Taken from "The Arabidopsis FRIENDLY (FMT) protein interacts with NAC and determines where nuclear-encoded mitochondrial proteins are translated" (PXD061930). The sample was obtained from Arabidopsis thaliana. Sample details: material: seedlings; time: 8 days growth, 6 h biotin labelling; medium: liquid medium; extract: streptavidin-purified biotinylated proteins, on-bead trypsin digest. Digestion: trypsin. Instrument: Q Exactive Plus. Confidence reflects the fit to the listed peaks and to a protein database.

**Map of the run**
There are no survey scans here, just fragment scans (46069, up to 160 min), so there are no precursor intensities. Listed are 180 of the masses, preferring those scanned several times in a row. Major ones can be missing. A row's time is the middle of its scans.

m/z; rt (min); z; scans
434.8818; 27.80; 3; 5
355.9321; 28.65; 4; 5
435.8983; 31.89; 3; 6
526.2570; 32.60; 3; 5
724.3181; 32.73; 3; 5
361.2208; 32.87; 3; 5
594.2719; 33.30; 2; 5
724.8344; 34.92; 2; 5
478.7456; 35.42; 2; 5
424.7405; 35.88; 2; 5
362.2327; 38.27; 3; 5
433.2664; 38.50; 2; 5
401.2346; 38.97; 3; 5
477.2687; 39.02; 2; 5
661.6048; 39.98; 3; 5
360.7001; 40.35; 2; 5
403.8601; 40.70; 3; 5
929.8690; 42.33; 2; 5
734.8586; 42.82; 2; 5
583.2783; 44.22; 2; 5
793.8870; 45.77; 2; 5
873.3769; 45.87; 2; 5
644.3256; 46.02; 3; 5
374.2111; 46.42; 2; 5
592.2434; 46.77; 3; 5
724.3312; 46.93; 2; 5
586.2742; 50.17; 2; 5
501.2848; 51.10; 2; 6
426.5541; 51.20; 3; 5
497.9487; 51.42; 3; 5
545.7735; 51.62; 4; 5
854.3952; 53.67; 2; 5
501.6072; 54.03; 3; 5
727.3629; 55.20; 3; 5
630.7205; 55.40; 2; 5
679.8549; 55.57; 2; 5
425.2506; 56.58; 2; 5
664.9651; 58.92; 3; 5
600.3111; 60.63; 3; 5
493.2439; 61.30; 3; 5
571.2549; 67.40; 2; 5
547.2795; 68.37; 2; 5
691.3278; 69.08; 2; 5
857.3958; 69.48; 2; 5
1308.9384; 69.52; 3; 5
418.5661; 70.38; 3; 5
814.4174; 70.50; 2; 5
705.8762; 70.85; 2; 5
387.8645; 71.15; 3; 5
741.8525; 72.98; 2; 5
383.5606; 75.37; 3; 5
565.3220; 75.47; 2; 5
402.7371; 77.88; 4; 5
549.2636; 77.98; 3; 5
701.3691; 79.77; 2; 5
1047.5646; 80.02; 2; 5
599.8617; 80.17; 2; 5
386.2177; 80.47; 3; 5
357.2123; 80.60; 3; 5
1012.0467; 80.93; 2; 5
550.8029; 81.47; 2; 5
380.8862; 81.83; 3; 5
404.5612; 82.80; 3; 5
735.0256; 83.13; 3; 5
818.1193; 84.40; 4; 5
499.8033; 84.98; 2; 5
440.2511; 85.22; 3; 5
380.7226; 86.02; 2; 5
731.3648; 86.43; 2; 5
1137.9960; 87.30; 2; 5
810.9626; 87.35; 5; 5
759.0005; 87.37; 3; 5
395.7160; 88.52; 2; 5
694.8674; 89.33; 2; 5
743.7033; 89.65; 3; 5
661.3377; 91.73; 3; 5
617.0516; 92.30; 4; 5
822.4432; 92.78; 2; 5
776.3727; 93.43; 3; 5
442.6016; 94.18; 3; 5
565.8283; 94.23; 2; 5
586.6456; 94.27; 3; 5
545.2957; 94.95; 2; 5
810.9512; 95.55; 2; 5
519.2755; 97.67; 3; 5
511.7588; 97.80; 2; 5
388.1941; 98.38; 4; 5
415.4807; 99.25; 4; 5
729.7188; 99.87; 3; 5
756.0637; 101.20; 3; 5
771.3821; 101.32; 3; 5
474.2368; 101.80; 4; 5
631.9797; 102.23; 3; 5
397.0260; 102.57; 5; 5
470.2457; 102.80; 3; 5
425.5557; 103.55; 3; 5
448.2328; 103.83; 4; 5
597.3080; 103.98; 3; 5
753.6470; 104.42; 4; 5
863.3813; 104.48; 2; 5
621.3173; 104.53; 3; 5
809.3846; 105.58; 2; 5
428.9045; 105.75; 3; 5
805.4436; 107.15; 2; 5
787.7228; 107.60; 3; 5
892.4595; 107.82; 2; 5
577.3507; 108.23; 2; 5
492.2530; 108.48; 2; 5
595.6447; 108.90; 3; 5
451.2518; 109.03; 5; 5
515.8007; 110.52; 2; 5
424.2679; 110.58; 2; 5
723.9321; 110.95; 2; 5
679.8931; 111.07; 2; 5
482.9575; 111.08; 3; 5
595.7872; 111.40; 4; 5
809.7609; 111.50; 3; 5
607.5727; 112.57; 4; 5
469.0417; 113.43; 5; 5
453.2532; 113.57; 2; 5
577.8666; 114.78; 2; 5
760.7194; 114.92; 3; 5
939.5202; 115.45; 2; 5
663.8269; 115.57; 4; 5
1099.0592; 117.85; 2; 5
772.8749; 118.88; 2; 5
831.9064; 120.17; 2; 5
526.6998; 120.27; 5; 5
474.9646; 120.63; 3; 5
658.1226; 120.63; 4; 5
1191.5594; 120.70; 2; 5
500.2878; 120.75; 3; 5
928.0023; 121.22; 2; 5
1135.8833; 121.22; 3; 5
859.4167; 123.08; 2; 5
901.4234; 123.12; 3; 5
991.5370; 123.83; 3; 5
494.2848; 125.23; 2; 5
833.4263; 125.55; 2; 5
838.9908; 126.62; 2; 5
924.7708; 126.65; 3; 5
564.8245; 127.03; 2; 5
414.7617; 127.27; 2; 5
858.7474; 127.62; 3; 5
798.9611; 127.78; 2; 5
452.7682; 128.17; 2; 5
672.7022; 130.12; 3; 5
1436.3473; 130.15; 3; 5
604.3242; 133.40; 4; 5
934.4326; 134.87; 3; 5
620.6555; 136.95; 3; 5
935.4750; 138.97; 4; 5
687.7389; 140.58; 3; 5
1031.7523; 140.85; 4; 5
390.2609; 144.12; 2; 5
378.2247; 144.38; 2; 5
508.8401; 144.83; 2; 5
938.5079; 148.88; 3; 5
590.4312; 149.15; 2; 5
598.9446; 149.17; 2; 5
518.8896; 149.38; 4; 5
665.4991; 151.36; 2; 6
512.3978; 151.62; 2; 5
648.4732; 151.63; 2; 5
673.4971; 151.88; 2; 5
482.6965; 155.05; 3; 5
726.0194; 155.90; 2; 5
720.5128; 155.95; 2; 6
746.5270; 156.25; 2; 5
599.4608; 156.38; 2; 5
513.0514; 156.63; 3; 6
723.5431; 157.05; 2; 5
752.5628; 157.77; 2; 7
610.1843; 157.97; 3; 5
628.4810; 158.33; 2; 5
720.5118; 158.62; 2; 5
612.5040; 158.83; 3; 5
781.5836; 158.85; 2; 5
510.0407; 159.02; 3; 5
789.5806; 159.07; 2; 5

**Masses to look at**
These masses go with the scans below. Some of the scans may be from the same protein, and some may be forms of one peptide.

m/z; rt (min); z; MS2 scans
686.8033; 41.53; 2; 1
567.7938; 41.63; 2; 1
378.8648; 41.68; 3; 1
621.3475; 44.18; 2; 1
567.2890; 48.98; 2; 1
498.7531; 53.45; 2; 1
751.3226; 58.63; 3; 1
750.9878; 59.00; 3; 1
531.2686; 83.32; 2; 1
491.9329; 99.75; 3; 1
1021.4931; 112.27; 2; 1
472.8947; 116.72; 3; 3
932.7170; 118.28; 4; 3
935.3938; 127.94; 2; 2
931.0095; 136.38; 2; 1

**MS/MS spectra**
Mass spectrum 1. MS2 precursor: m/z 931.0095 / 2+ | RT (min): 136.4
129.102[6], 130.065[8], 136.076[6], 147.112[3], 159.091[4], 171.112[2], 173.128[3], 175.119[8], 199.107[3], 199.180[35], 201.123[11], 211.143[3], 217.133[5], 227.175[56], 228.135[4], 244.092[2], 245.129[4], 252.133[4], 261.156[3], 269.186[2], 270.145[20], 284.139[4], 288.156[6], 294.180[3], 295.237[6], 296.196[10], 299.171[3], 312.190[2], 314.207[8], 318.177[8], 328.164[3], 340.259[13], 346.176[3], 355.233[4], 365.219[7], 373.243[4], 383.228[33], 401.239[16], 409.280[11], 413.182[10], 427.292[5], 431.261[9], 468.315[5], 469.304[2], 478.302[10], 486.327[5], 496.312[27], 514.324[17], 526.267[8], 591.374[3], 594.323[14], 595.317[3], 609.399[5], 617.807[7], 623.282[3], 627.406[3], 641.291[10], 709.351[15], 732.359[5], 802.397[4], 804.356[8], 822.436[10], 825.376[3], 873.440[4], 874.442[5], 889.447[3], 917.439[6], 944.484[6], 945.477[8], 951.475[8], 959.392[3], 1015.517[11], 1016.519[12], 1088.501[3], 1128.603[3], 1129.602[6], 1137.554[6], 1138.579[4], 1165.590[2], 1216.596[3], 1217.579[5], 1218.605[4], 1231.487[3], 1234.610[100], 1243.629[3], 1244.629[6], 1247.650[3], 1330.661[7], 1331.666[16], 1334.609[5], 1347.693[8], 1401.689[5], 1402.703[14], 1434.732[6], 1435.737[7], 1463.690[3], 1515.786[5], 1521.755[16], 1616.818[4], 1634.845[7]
Interpreted peaks: 1234.610 = y10, 227.175 = b2, 199.180 = a2, 496.312 = b5-H2O, 270.145 = int ISS-H2O, 514.324 = b5, 401.239 = int LISS, 1521.755 = y13, 709.351 = y6, 594.323 = y5, 340.259 = b3, 409.280 = b4-H2O, 201.123 = int IS, 296.196 = int LIS-H2O, 413.182 = int PWE, 641.291 = int PWEID, 822.436 = y7, 431.261 = y4, 804.356 = int PWEIDY, 1347.693 = y11, 318.177 = y3, 526.267 = int LPWE, 314.207 = int LIS, 951.475 = y8, 617.807 = y10++, 1330.661 = y11-NH3, 1634.845 = y14, 1435.737 = y12 isotope, 1434.732 = y12, 129.102 = y1-H2O, 288.156 = int ISS, 1137.554 = y9, 136.076 = Y immonium, 1217.579 = y10-NH3, 486.327 = a5, 427.292 = b4, 609.399 = b6-H2O, 159.091 = W immonium, 1616.818 = y14-H2O, 284.139 = int PW, 147.112 = y1, 211.143 = int LP, 173.128 = int IS-CO, 261.156 = y2, 627.406 = b6, 1216.596 = y10-H2O, 171.112 = int LG
Matches:
1. ILISSLPWEIDYLGNK (prob. 99%)
Protein: Cytosolic sulfotransferase 9 (STO9, Q9FX55) (or a close relative)
Probably mixed in: FPTLASDIAAAANEALER [z=2] - 175.119 = y1, 245.129 = b2, 346.176 = b3, 732.359 = b7, 873.440 = y8, 944.484 = y9, 1015.517 = y10, 1128.603 = y11, 1243.629 = b13, 1401.689 = y14

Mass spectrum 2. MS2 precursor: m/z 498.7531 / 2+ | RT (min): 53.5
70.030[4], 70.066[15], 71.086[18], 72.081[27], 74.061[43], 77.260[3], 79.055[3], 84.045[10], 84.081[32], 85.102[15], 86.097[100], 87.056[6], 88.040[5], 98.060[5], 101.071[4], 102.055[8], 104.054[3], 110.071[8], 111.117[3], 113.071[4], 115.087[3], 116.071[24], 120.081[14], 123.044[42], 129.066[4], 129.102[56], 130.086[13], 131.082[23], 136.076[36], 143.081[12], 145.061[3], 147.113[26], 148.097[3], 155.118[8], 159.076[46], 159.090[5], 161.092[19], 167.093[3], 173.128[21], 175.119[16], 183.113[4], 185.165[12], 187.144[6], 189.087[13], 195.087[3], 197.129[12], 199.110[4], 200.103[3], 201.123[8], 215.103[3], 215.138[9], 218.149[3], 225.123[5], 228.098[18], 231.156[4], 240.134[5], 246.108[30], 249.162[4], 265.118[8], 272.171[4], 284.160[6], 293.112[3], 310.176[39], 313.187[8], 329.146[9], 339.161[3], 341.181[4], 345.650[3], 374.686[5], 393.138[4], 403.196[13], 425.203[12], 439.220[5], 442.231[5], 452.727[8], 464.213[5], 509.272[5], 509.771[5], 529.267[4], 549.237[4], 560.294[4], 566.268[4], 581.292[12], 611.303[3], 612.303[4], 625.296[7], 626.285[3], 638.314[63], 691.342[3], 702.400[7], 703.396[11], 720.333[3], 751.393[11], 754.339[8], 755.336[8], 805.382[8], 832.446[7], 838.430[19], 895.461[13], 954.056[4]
Interpreted peaks: 86.097 = L/I immonium, 638.314 = y6, 129.102 = y1-H2O, 159.076 = b2, 74.061 = a1, 310.176 = y2, 136.076 = Y immonium, 84.081 = K-NH3 immonium, 246.108 = b3, 72.081 = V immonium, 147.113 = y1, 131.082 = a2, 173.128 = int SL-CO, 838.430 = y8, 228.098 = b3-H2O, 130.086 = y1-NH3, 581.292 = y5, 425.203 = y3, 751.393 = y7, 329.146 = int GGVD, 201.123 = int SL, 439.220 = y9-H2O++, 88.040 = D immonium, 341.181 = b4-H2O, 183.113 = int SL-H2O, 145.061 = int GS, 215.103 = int VD
Matches:
1. TGSLGGVDYK (prob. 99%)
Protein: Cytosolic sulfotransferase 9 (STO9, Q9FX55)

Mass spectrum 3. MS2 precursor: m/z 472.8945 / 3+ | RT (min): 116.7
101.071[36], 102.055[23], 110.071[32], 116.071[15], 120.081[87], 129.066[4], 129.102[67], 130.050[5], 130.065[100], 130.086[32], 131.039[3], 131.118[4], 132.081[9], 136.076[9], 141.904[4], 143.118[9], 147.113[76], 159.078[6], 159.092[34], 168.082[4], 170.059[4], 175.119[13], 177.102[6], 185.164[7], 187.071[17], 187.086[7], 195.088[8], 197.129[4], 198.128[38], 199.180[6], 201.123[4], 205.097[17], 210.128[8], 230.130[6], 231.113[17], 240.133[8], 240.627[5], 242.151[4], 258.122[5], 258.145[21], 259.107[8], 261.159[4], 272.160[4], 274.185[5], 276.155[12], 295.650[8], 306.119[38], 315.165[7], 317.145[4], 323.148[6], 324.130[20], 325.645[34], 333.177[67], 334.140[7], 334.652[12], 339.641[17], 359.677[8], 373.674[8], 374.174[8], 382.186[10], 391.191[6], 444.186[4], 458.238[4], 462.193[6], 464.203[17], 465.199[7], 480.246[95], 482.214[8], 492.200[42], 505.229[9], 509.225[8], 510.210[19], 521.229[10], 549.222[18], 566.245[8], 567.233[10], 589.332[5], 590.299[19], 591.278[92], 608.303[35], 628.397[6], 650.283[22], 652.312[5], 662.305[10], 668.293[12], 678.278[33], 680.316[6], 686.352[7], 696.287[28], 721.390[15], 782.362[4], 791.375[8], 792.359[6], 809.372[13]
Interpreted peaks: 480.246 = y4, 591.278 = y5-NH3, 120.081 = F immonium, 147.113 = y1, 129.102 = y1-H2O, 333.177 = y3, 492.200 = b4-H2O, 306.119 = b3-H2O, 101.071 = Q immonium, 608.303 = y5, 159.092 = W immonium, 678.278 = b5-H2O, 110.071 = H immonium, 130.086 = y1-NH3, 696.287 = b5, 102.055 = a1, 258.145 = y2-H2O, 324.130 = b3, 510.210 = b4, 590.299 = y5-H2O, 187.071 = b2, 205.097 = int FG, 339.641 = b5-H2O++, 721.390 = y6, 809.372 = b6, 276.155 = y2, 668.293 = a5, 295.650 = y5-H2O++, 195.088 = int GH, 482.214 = a4, 334.140 = int FGE, 315.165 = y3-H2O, 159.078 = a2, 177.102 = int FG-CO, 240.627 = y4++, 242.151 = int LQ
Matches:
1. EGHWWLQFGEK (prob. 99%)
Protein: AT2G44210 protein (At2g44210, B9DGK6)

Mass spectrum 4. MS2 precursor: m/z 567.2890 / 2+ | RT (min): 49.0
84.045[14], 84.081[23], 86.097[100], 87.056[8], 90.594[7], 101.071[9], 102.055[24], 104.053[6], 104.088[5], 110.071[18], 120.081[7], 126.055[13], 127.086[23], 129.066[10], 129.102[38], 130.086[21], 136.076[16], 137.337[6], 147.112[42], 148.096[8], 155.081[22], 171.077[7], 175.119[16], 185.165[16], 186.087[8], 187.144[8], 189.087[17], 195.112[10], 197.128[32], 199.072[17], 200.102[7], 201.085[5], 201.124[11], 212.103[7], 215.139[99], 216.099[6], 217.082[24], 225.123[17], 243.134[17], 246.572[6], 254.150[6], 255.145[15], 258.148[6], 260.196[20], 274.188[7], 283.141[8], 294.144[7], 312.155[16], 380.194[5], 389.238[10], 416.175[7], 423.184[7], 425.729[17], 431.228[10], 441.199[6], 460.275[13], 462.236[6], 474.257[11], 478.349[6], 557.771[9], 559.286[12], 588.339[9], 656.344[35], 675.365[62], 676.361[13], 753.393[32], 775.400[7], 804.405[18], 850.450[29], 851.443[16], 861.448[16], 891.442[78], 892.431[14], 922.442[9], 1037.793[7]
Interpreted peaks: 86.097 = L/I immonium, 215.139 = a2, 891.442 = y8, 675.365 = y6, 147.112 = y1, 129.102 = y1-H2O, 102.055 = a1, 217.082 = int SE, 84.081 = K-NH3 immonium, 130.086 = y1-NH3, 260.196 = y2, 804.405 = y7, 189.087 = int SE-CO, 225.123 = b2-H2O, 199.072 = int SE-H2O, 243.134 = b2, 312.155 = b3-H2O, 84.045 = E-H2O immonium, 460.275 = y4, 201.124 = int LS, 389.238 = y3, 588.339 = y5, 101.071 = Q immonium, 416.175 = int ESQA, 200.102 = int QA, 216.099 = int SQ, 441.199 = b4-H2O, 201.085 = int AE
Matches:
1. ELSESQAEIK (prob. 99%)
Protein: Microtubule-associated protein 70-3 (MAP70.3, Q9ZUA3)
Probably mixed in: GAGPPPPPPMSK [z=2] - 129.066 = b2, 186.087 = b3, 283.141 = b4, 380.194 = b5, 462.236 = y4, 559.286 = y5, 656.344 = y6, 753.393 = y7, 850.450 = y8

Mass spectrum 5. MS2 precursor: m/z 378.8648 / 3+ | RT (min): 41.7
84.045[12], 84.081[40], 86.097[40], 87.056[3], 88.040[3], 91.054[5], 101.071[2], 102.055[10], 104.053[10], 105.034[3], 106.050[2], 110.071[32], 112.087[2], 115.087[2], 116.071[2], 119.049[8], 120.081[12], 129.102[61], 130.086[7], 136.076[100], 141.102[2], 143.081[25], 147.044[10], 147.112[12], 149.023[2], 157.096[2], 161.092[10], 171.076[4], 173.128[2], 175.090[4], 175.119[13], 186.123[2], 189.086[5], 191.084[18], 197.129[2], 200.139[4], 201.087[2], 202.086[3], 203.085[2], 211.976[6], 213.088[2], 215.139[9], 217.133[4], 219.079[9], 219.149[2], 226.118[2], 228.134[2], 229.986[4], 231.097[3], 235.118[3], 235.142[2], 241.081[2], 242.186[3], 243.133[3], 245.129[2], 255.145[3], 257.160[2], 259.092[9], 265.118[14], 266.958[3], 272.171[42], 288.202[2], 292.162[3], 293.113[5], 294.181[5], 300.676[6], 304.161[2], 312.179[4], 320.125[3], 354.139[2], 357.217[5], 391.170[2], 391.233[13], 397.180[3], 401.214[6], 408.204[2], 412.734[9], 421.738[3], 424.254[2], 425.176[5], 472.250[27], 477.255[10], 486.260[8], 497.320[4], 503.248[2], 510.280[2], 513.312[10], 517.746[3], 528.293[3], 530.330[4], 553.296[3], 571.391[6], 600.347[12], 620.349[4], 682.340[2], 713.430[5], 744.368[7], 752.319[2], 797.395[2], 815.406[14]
Interpreted peaks: 136.076 = Y immonium, 272.171 = y2, 86.097 = L/I immonium, 84.081 = K-NH3 immonium, 472.250 = y4, 265.118 = a2, 175.119 = y1, 600.347 = y5, 84.045 = E-H2O immonium, 102.055 = E immonium, 477.255 = y8-H2O++, 412.734 = y7-H2O++, 486.260 = y8++, 300.676 = y5++, 401.214 = y3, 357.217 = y6++, 293.113 = b2, 713.430 = y6, 421.738 = y7++, 255.145 = y2-NH3, 292.162 = y5-NH3++, 112.087 = R-NH3 immonium
Matches:
1. YEELKAEPR (prob. 99%)
Protein: Cytosolic sulfotransferase 9 (STO9, Q9FX55)

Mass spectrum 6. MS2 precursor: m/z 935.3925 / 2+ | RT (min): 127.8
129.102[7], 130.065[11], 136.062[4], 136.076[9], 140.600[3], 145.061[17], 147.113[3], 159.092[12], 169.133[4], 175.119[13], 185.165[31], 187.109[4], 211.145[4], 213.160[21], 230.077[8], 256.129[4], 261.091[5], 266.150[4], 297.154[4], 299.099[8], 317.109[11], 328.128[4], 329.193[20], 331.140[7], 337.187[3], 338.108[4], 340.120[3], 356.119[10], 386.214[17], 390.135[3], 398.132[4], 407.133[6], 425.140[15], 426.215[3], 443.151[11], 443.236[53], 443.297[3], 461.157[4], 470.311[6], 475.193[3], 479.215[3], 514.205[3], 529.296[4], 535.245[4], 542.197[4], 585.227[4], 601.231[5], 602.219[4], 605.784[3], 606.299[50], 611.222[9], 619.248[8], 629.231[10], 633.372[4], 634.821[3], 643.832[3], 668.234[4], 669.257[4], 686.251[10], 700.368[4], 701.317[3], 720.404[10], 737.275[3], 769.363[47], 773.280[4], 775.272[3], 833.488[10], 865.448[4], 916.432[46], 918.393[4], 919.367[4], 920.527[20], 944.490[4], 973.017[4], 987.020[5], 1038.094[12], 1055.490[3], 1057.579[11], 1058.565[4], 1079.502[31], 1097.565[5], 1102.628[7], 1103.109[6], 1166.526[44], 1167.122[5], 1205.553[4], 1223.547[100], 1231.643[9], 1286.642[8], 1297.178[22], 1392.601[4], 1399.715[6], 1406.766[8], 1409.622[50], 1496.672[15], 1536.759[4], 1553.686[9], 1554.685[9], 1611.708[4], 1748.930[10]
Interpreted peaks: 1223.547 = y11, 443.236 = y5, 1409.622 = y12, 606.299 = y6, 769.363 = y7, 916.432 = y8, 1166.526 = y10, 1079.502 = y9, 329.193 = y3, 386.214 = y4, 145.061 = b2, 1496.672 = y13, 175.119 = y1, 159.092 = W immonium, 317.109 = b4, 443.151 = b6-H2O, 629.231 = b7-H2O, 686.251 = b8-H2O, 356.119 = b5-H2O, 1554.685 = y14 isotope, 136.076 = Y immonium, 1553.686 = y14, 230.077 = int GN(deam)G, 299.099 = b4-H2O, 331.140 = int GSW, 773.280 = b9-H2O, 1392.601 = y12-NH3
Matches:
1. SGN(deam)GGSWGSYFYYGGPGR (prob. 98%)
Protein: AT2G44210 protein (At2g44210, B9DGK6)

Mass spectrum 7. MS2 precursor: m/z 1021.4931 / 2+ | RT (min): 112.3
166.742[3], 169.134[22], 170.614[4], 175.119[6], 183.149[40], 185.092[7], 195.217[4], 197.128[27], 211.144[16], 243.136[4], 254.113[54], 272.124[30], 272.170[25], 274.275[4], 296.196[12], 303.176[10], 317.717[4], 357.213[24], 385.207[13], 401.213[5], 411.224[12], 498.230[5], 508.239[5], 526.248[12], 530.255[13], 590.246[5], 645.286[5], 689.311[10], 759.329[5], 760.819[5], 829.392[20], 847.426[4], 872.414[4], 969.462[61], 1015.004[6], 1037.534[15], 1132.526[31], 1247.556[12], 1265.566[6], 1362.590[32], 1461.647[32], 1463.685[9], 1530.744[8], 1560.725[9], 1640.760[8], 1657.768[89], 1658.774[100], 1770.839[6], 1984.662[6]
Interpreted peaks: 1658.774 = y14 isotope, 1657.768 = y14, 969.462 = y8, 254.113 = b3-H2O, 183.149 = int PI-CO, 1461.647 = y12, 1362.590 = y11, 1132.526 = y9, 272.124 = b3, 197.128 = int PV, 272.170 = y2, 357.213 = a4, 169.134 = int PV-CO, 829.392 = y14++, 211.144 = int PI, 385.207 = b4, 530.255 = y4, 526.248 = int PVVDD, 296.196 = int PVV, 411.224 = int PVVD, 1247.556 = y10, 689.311 = int PVVDDY, 1560.725 = y13, 1640.760 = y14-NH3, 185.092 = int SP, 1770.839 = b16, 175.119 = y1, 759.329 = y6, 401.213 = y3, 645.286 = y5, 872.414 = y7
Matches:
1. SSPIPVVDDYPLNDEEPR (prob. 99%)
Protein: At1g01440 (At1g01440, Q6NQ63)

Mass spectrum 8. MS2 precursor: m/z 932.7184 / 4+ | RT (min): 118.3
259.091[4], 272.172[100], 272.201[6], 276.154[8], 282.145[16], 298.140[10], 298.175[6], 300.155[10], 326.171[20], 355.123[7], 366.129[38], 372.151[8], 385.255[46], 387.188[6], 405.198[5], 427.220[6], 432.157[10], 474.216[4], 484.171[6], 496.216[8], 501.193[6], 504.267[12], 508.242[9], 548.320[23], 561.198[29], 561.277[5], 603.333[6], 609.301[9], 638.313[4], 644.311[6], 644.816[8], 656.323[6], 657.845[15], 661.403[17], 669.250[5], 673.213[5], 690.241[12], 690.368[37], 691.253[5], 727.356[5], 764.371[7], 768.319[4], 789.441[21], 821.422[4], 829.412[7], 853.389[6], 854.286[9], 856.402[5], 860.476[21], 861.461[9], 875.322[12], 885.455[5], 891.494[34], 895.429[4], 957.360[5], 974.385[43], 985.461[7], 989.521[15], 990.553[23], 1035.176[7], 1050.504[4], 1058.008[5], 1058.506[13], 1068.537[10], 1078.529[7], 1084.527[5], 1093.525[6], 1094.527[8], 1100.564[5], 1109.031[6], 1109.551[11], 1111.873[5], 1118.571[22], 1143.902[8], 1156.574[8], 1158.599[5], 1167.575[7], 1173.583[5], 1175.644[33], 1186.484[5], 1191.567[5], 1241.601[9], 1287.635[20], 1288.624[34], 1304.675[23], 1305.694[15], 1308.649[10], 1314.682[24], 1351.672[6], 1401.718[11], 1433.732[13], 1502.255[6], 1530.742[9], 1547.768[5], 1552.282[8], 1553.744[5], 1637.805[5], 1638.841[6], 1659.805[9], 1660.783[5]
Interpreted peaks: 690.368 = y6, 1314.682 = y12, 1118.571 = y10, 860.476 = y8, 789.441 = y7, 326.171 = int PEV, 282.145 = b3-H2O, 657.845 = y12++, 989.521 = y9, 1058.506 = y19++, 504.267 = y4, 1401.718 = y13, 300.155 = b3, 298.140 = int APE, 1530.742 = y14, 508.242 = b5-H2O, 1659.805 = y15, 276.154 = y2, 1552.282 = y28++, 1035.176 = y28+++, 387.188 = y3-H2O, 603.333 = y5, 1109.031 = y20++, 427.220 = int PEVT, 656.323 = int PEVTTQ, 1351.672 = y24++, 885.455 = y16-H2O++, 405.198 = y3, 1100.564 = y10-H2O
Matches:
1. EVAPEVTTQAEEVKTEQAKEESPVEEAVSVVEEK (prob. 90%)
Protein: Cytochrome c oxidase subunit 6b-1 (COX6B-1, Q9S7L9)

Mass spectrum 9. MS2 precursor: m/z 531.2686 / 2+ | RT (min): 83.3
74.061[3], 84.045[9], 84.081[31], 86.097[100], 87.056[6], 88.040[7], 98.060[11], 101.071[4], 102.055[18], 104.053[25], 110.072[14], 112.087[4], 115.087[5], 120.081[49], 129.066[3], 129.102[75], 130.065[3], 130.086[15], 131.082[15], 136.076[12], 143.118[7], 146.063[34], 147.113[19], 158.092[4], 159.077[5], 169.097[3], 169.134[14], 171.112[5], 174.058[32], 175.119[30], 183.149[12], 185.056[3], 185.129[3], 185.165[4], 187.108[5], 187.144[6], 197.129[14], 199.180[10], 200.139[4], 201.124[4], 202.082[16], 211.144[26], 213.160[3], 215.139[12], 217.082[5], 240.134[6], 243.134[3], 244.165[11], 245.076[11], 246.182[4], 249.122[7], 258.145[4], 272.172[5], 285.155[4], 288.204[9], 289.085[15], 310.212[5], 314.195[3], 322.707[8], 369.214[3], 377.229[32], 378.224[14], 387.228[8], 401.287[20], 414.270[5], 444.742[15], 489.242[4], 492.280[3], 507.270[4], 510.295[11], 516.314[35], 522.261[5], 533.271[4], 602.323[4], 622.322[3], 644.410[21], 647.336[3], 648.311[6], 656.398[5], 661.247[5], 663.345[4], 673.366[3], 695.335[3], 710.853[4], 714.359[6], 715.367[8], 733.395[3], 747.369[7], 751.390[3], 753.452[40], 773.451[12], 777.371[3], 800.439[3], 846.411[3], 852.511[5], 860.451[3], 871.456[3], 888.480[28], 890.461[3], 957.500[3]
Interpreted peaks: 86.097 = L/I immonium, 516.314 = y4, 146.063 = a1, 174.058 = b1, 84.081 = K-NH3 immonium, 175.119 = y1, 888.480 = y7, 104.053 = M immonium, 644.410 = y5, 401.287 = y3, 102.055 = E immonium, 289.085 = b2, 444.742 = y7++, 378.224 = y6-H2O++, 773.451 = y6, 84.045 = E-H2O immonium, 288.204 = y2, 322.707 = y5++, 387.228 = y6++, 88.040 = D immonium, 661.247 = b5, 522.261 = parent-H2O++, 112.087 = R-NH3 immonium, 158.092 = y1-NH3, 871.456 = y7-NH3, 314.195 = y5-NH3++
Matches:
1. (ac)-MDEKDILR (prob. 99%)
Protein: Cytosolic sulfotransferase 9 (STO9, Q9FX55)

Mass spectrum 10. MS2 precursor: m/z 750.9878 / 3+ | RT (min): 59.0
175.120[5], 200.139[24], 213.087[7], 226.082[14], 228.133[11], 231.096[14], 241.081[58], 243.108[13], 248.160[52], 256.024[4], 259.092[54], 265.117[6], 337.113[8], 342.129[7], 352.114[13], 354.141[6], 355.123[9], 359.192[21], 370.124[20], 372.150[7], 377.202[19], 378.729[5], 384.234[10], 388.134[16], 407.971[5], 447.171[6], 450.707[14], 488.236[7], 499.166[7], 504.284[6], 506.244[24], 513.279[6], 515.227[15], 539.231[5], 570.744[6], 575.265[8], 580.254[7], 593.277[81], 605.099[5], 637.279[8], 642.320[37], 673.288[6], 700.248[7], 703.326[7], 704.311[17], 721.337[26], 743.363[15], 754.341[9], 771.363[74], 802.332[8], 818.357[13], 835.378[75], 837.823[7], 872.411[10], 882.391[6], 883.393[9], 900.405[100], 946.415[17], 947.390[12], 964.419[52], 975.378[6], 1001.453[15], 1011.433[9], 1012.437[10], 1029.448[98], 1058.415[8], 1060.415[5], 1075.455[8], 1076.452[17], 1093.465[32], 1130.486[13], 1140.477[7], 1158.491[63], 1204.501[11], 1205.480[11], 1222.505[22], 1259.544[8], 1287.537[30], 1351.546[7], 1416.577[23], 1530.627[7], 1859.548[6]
Interpreted peaks: 900.405 = b7, 1029.448 = b8, 593.277 = y5, 835.378 = y7, 771.363 = b6, 1158.491 = b9, 241.081 = int EE-H2O, 259.092 = int EE, 964.419 = y8, 248.160 = y2, 642.320 = b5, 1093.465 = y9, 1287.537 = b10, 721.337 = y6, 506.244 = y4, 200.139 = a2, 1416.577 = b11, 1222.505 = y10, 359.192 = y3-H2O, 370.124 = int EEE-H2O, 377.202 = y3, 946.415 = y8-H2O, 704.311 = y6-NH3, 388.134 = int EEE, 515.227 = b8++, 743.363 = a6, 1001.453 = a8, 450.707 = b7++, 231.096 = int ET, 818.357 = y7-NH3, 243.108 = int NQ, 947.390 = y8-NH3, 228.133 = b2, 1205.480 = y10-NH3, 1204.501 = y10-H2O, 872.411 = a7, 1012.437 = b8-H2O isotope, 384.234 = b3, 754.341 = b6-NH3, 1011.433 = b8-H2O, 1075.455 = y9-H2O, 1259.544 = a10, 575.265 = y5-H2O, 372.150 = int ENQ, 1530.627 = b12, 703.326 = y6-H2O, 1140.477 = b9-H2O, 488.236 = y4-H2O, 213.087 = int ET-H2O, 1351.546 = y11, 882.391 = b7-H2O, 570.744 = b9-H2O++, 447.171 = int SEET, 513.279 = b4, 354.141 = int ENQ-H2O
Matches:
1. NLREEEEEEEENQSEETK (prob. 99%)
Protein: Cytosolic sulfotransferase 9 (STO9, Q9FX55)

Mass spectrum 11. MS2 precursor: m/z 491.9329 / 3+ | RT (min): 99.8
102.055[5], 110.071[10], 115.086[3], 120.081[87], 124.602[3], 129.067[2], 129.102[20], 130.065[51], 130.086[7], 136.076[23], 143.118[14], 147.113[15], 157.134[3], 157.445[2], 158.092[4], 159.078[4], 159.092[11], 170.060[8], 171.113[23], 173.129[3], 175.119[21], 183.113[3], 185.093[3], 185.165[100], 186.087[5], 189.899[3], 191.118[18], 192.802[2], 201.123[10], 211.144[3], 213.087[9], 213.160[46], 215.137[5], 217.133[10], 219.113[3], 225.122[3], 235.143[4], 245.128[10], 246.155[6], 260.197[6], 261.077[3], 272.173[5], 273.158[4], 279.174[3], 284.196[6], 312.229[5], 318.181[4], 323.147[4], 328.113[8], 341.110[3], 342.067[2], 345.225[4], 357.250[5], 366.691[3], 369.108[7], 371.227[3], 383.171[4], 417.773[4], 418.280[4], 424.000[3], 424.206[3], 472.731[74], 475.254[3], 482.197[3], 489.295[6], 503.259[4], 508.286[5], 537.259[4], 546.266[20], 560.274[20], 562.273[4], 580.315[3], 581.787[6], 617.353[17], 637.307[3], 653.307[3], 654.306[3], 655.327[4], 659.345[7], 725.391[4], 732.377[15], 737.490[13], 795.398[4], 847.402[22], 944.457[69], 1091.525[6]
Interpreted peaks: 185.165 = a2, 120.081 = F immonium, 472.731 = y8++, 944.457 = y8, 213.160 = b2, 171.113 = int VA, 847.402 = y7, 175.119 = y1, 546.266 = y9++, 191.118 = int AF-CO, 617.353 = y5, 732.377 = y6, 143.118 = int VA-CO, 159.092 = W immonium, 245.128 = int FP, 217.133 = int FP-CO, 213.087 = int PD, 328.113 = int PDD, 1091.525 = y9, 581.787 = y10++, 489.295 = y3, 284.196 = int IVA, 312.229 = b3, 537.259 = y9-H2O++, 158.092 = y1-NH3, 318.181 = int VAF, 424.206 = y7++, 219.113 = int AF, 185.093 = int PD-CO, 366.691 = y6++, 129.067 = int GA
Matches:
1. VIVAFPDDGAWKR (prob. 99%)
Protein: Ribose-phosphate pyrophosphokinase 4 (PRS4, Q680A5)
Probably mixed in: NAHSATTWSGQYVGGAEAR [z=4] - 186.087 = b2, 246.155 = y2, 323.147 = b3, 503.259 = y5, 560.274 = y6, 659.345 = y7

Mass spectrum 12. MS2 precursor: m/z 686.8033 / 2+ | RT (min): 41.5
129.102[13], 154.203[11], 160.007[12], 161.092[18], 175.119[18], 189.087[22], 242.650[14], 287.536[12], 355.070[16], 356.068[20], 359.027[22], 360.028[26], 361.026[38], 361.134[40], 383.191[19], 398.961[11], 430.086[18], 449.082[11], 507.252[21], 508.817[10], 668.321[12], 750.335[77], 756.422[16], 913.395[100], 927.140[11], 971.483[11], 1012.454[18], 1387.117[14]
Interpreted peaks: 913.395 = y9, 750.335 = y8, 361.134 = b4, 189.087 = b2, 507.252 = y5, 161.092 = a2, 175.119 = y1, 1012.454 = y10
Matches:
1. TSGDVYGADTGSSR (prob. 90%)
Protein: At1g01440 (At1g01440, Q6NQ63)

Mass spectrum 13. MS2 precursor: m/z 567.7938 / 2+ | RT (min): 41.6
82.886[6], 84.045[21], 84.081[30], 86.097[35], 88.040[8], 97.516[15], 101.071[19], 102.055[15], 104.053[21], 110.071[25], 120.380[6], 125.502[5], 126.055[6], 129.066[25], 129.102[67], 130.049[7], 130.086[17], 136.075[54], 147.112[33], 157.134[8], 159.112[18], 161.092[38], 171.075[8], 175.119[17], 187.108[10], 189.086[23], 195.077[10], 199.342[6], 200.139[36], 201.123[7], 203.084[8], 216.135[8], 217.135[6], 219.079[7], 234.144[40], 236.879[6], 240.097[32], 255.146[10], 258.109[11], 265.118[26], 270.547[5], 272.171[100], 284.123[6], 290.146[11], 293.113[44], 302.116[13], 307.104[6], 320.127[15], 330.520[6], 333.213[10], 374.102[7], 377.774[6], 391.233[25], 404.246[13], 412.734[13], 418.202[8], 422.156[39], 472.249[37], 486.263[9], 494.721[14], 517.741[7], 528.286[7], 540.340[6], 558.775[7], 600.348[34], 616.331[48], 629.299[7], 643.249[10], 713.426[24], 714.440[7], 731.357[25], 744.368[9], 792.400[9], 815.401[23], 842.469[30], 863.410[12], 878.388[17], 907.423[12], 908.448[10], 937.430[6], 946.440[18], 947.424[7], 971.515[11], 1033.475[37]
Same neutral mass as scan 5, at another charge and at about the same time. Recurring here: scan 5's b2, y1, y2, y4, y5, y6 and y8++.
Interpreted peaks: 272.171 = y2, 136.075 = Y immonium, 293.113 = b2, 422.156 = b3, 472.249 = y4, 86.097 = L/I immonium, 600.348 = y5, 84.081 = K-NH3 immonium, 842.469 = y7, 265.118 = a2, 713.426 = y6, 84.045 = E-H2O immonium, 175.119 = y1, 102.055 = E immonium, 412.734 = y7-H2O++, 863.410 = b7, 971.515 = y8, 255.146 = y2-NH3, 486.263 = y8++
Matches:
1. YEELKAEPR (prob. 99%)
Protein: Cytosolic sulfotransferase 9 (STO9, Q9FX55)

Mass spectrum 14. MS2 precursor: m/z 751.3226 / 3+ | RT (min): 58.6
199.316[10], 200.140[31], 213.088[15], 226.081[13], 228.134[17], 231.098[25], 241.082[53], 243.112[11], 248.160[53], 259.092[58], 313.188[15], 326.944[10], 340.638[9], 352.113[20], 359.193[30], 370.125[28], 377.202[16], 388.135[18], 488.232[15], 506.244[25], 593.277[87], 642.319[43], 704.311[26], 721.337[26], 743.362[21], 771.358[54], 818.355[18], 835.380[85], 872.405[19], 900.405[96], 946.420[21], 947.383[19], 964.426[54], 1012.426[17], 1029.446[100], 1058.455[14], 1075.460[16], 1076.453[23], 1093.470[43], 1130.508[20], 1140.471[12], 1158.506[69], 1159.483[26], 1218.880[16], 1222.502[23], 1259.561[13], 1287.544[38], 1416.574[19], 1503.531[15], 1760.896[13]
Interpreted peaks: 1029.446 = b8, 900.405 = b7, 593.277 = y5, 835.380 = y7, 1158.506 = b9, 259.092 = int EE, 771.358 = b6, 964.426 = y8, 248.160 = y2, 241.082 = int EE-H2O, 1093.470 = y9, 642.319 = b5, 1287.544 = b10, 200.140 = a2, 359.193 = y3-H2O, 370.125 = int EEE-H2O, 721.337 = y6, 704.311 = y6-NH3, 506.244 = y4, 231.098 = int ET, 1076.453 = y9-NH3, 1222.502 = y10, 946.420 = y8-H2O, 947.383 = y8-NH3, 872.405 = a7, 1416.574 = b11, 388.135 = int EEE, 818.355 = y7-NH3, 228.134 = b2, 1012.426 = y16++, 377.202 = y3, 1075.460 = y9-H2O, 213.088 = int ET-H2O, 488.232 = y4-H2O, 1140.471 = b9-H2O
Matches:
1. NLREEEEEEEENQSEETK isolated at M+1 (prob. 99%)
Protein: Cytosolic sulfotransferase 9 (STO9, Q9FX55)

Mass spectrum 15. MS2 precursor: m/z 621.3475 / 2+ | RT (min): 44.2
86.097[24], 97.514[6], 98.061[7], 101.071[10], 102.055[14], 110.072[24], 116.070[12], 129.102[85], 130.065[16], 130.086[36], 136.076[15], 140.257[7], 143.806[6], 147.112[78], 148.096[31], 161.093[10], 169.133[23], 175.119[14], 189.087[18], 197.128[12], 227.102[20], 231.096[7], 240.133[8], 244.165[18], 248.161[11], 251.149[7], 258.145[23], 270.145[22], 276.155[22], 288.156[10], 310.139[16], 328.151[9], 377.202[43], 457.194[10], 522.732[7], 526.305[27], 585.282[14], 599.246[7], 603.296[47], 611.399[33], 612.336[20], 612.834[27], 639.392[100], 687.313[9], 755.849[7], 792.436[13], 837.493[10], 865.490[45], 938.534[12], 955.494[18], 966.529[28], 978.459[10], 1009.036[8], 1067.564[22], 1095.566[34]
Interpreted peaks: 639.392 = b5, 129.102 = y1-H2O, 147.112 = y1, 603.296 = y5, 865.490 = b7, 377.202 = y3, 130.086 = y1-NH3, 1095.566 = b9, 611.399 = a5, 966.529 = b8, 612.834 = parent-NH3++, 526.305 = b4, 86.097 = L/I immonium, 258.145 = y2-H2O, 276.155 = y2, 1067.564 = y9-H2O, 612.336 = parent-H2O++, 227.102 = int PE, 310.139 = int PET-H2O, 585.282 = y5-H2O, 102.055 = E immonium, 938.534 = a8, 837.493 = a7, 101.071 = Q immonium, 457.194 = int PETE, 328.151 = int PET, 231.096 = int ET
Matches:
1. RLQQLPETEK (prob. 99%)
Protein: Ribose-phosphate pyrophosphokinase 4 (PRS4, Q680A5)

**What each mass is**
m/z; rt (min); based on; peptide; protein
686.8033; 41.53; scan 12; TSGDVYGADTGSSR; At1g01440 (Q6NQ63)
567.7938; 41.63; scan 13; YEELKAEPR; STO9
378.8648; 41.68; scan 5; YEELKAEPR; STO9
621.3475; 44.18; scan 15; RLQQLPETEK; PRS4
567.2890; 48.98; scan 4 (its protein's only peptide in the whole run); ELSESQAEIK; MAP70.3 (rests on one peptide)
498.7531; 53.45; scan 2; TGSLGGVDYK; STO9
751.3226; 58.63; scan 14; NLREEEEEEEENQSEETK isolated at M+1; STO9
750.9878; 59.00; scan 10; NLREEEEEEEENQSEETK; STO9
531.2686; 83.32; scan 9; (ac)-MDEKDILR; STO9
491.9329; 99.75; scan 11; VIVAFPDDGAWKR; PRS4
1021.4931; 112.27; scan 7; SSPIPVVDDYPLNDEEPR; At1g01440 (Q6NQ63)
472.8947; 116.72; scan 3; EGHWWLQFGEK; AT2G44210 protein (B9DGK6)
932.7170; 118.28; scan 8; EVAPEVTTQAEEVKTEQAKEESPVEEAVSVVEEK; COX6B-1
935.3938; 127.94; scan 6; SGN(deam)GGSWGSYFYYGGPGR; AT2G44210 protein (B9DGK6)
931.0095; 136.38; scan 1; ILISSLPWEIDYLGNK; STO9 (or a close relative)

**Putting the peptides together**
- Scans 1, 2, 5, 9, 10, 13 and 14: 5 peptides of Cytosolic sulfotransferase 9 (STO9, Q9FX55). These scans cover residues 1-42, 252-260 and 304-313 of its 351 residues. 1 of the peptides could also come from a close relative.
- Scans 3 and 6: 2 peptides of AT2G44210 protein (At2g44210, B9DGK6). These scans cover residues 323-333 and 423-440 of its 445 residues.
- Scans 7 and 12: 2 peptides of At1g01440 (At1g01440, Q6NQ63). These scans cover residues 3-16 and 346-363 of its 664 residues.
- Scans 11 and 15: 2 peptides of Ribose-phosphate pyrophosphokinase 4 (PRS4, Q680A5). These scans cover residues 186-208 of its 337 residues.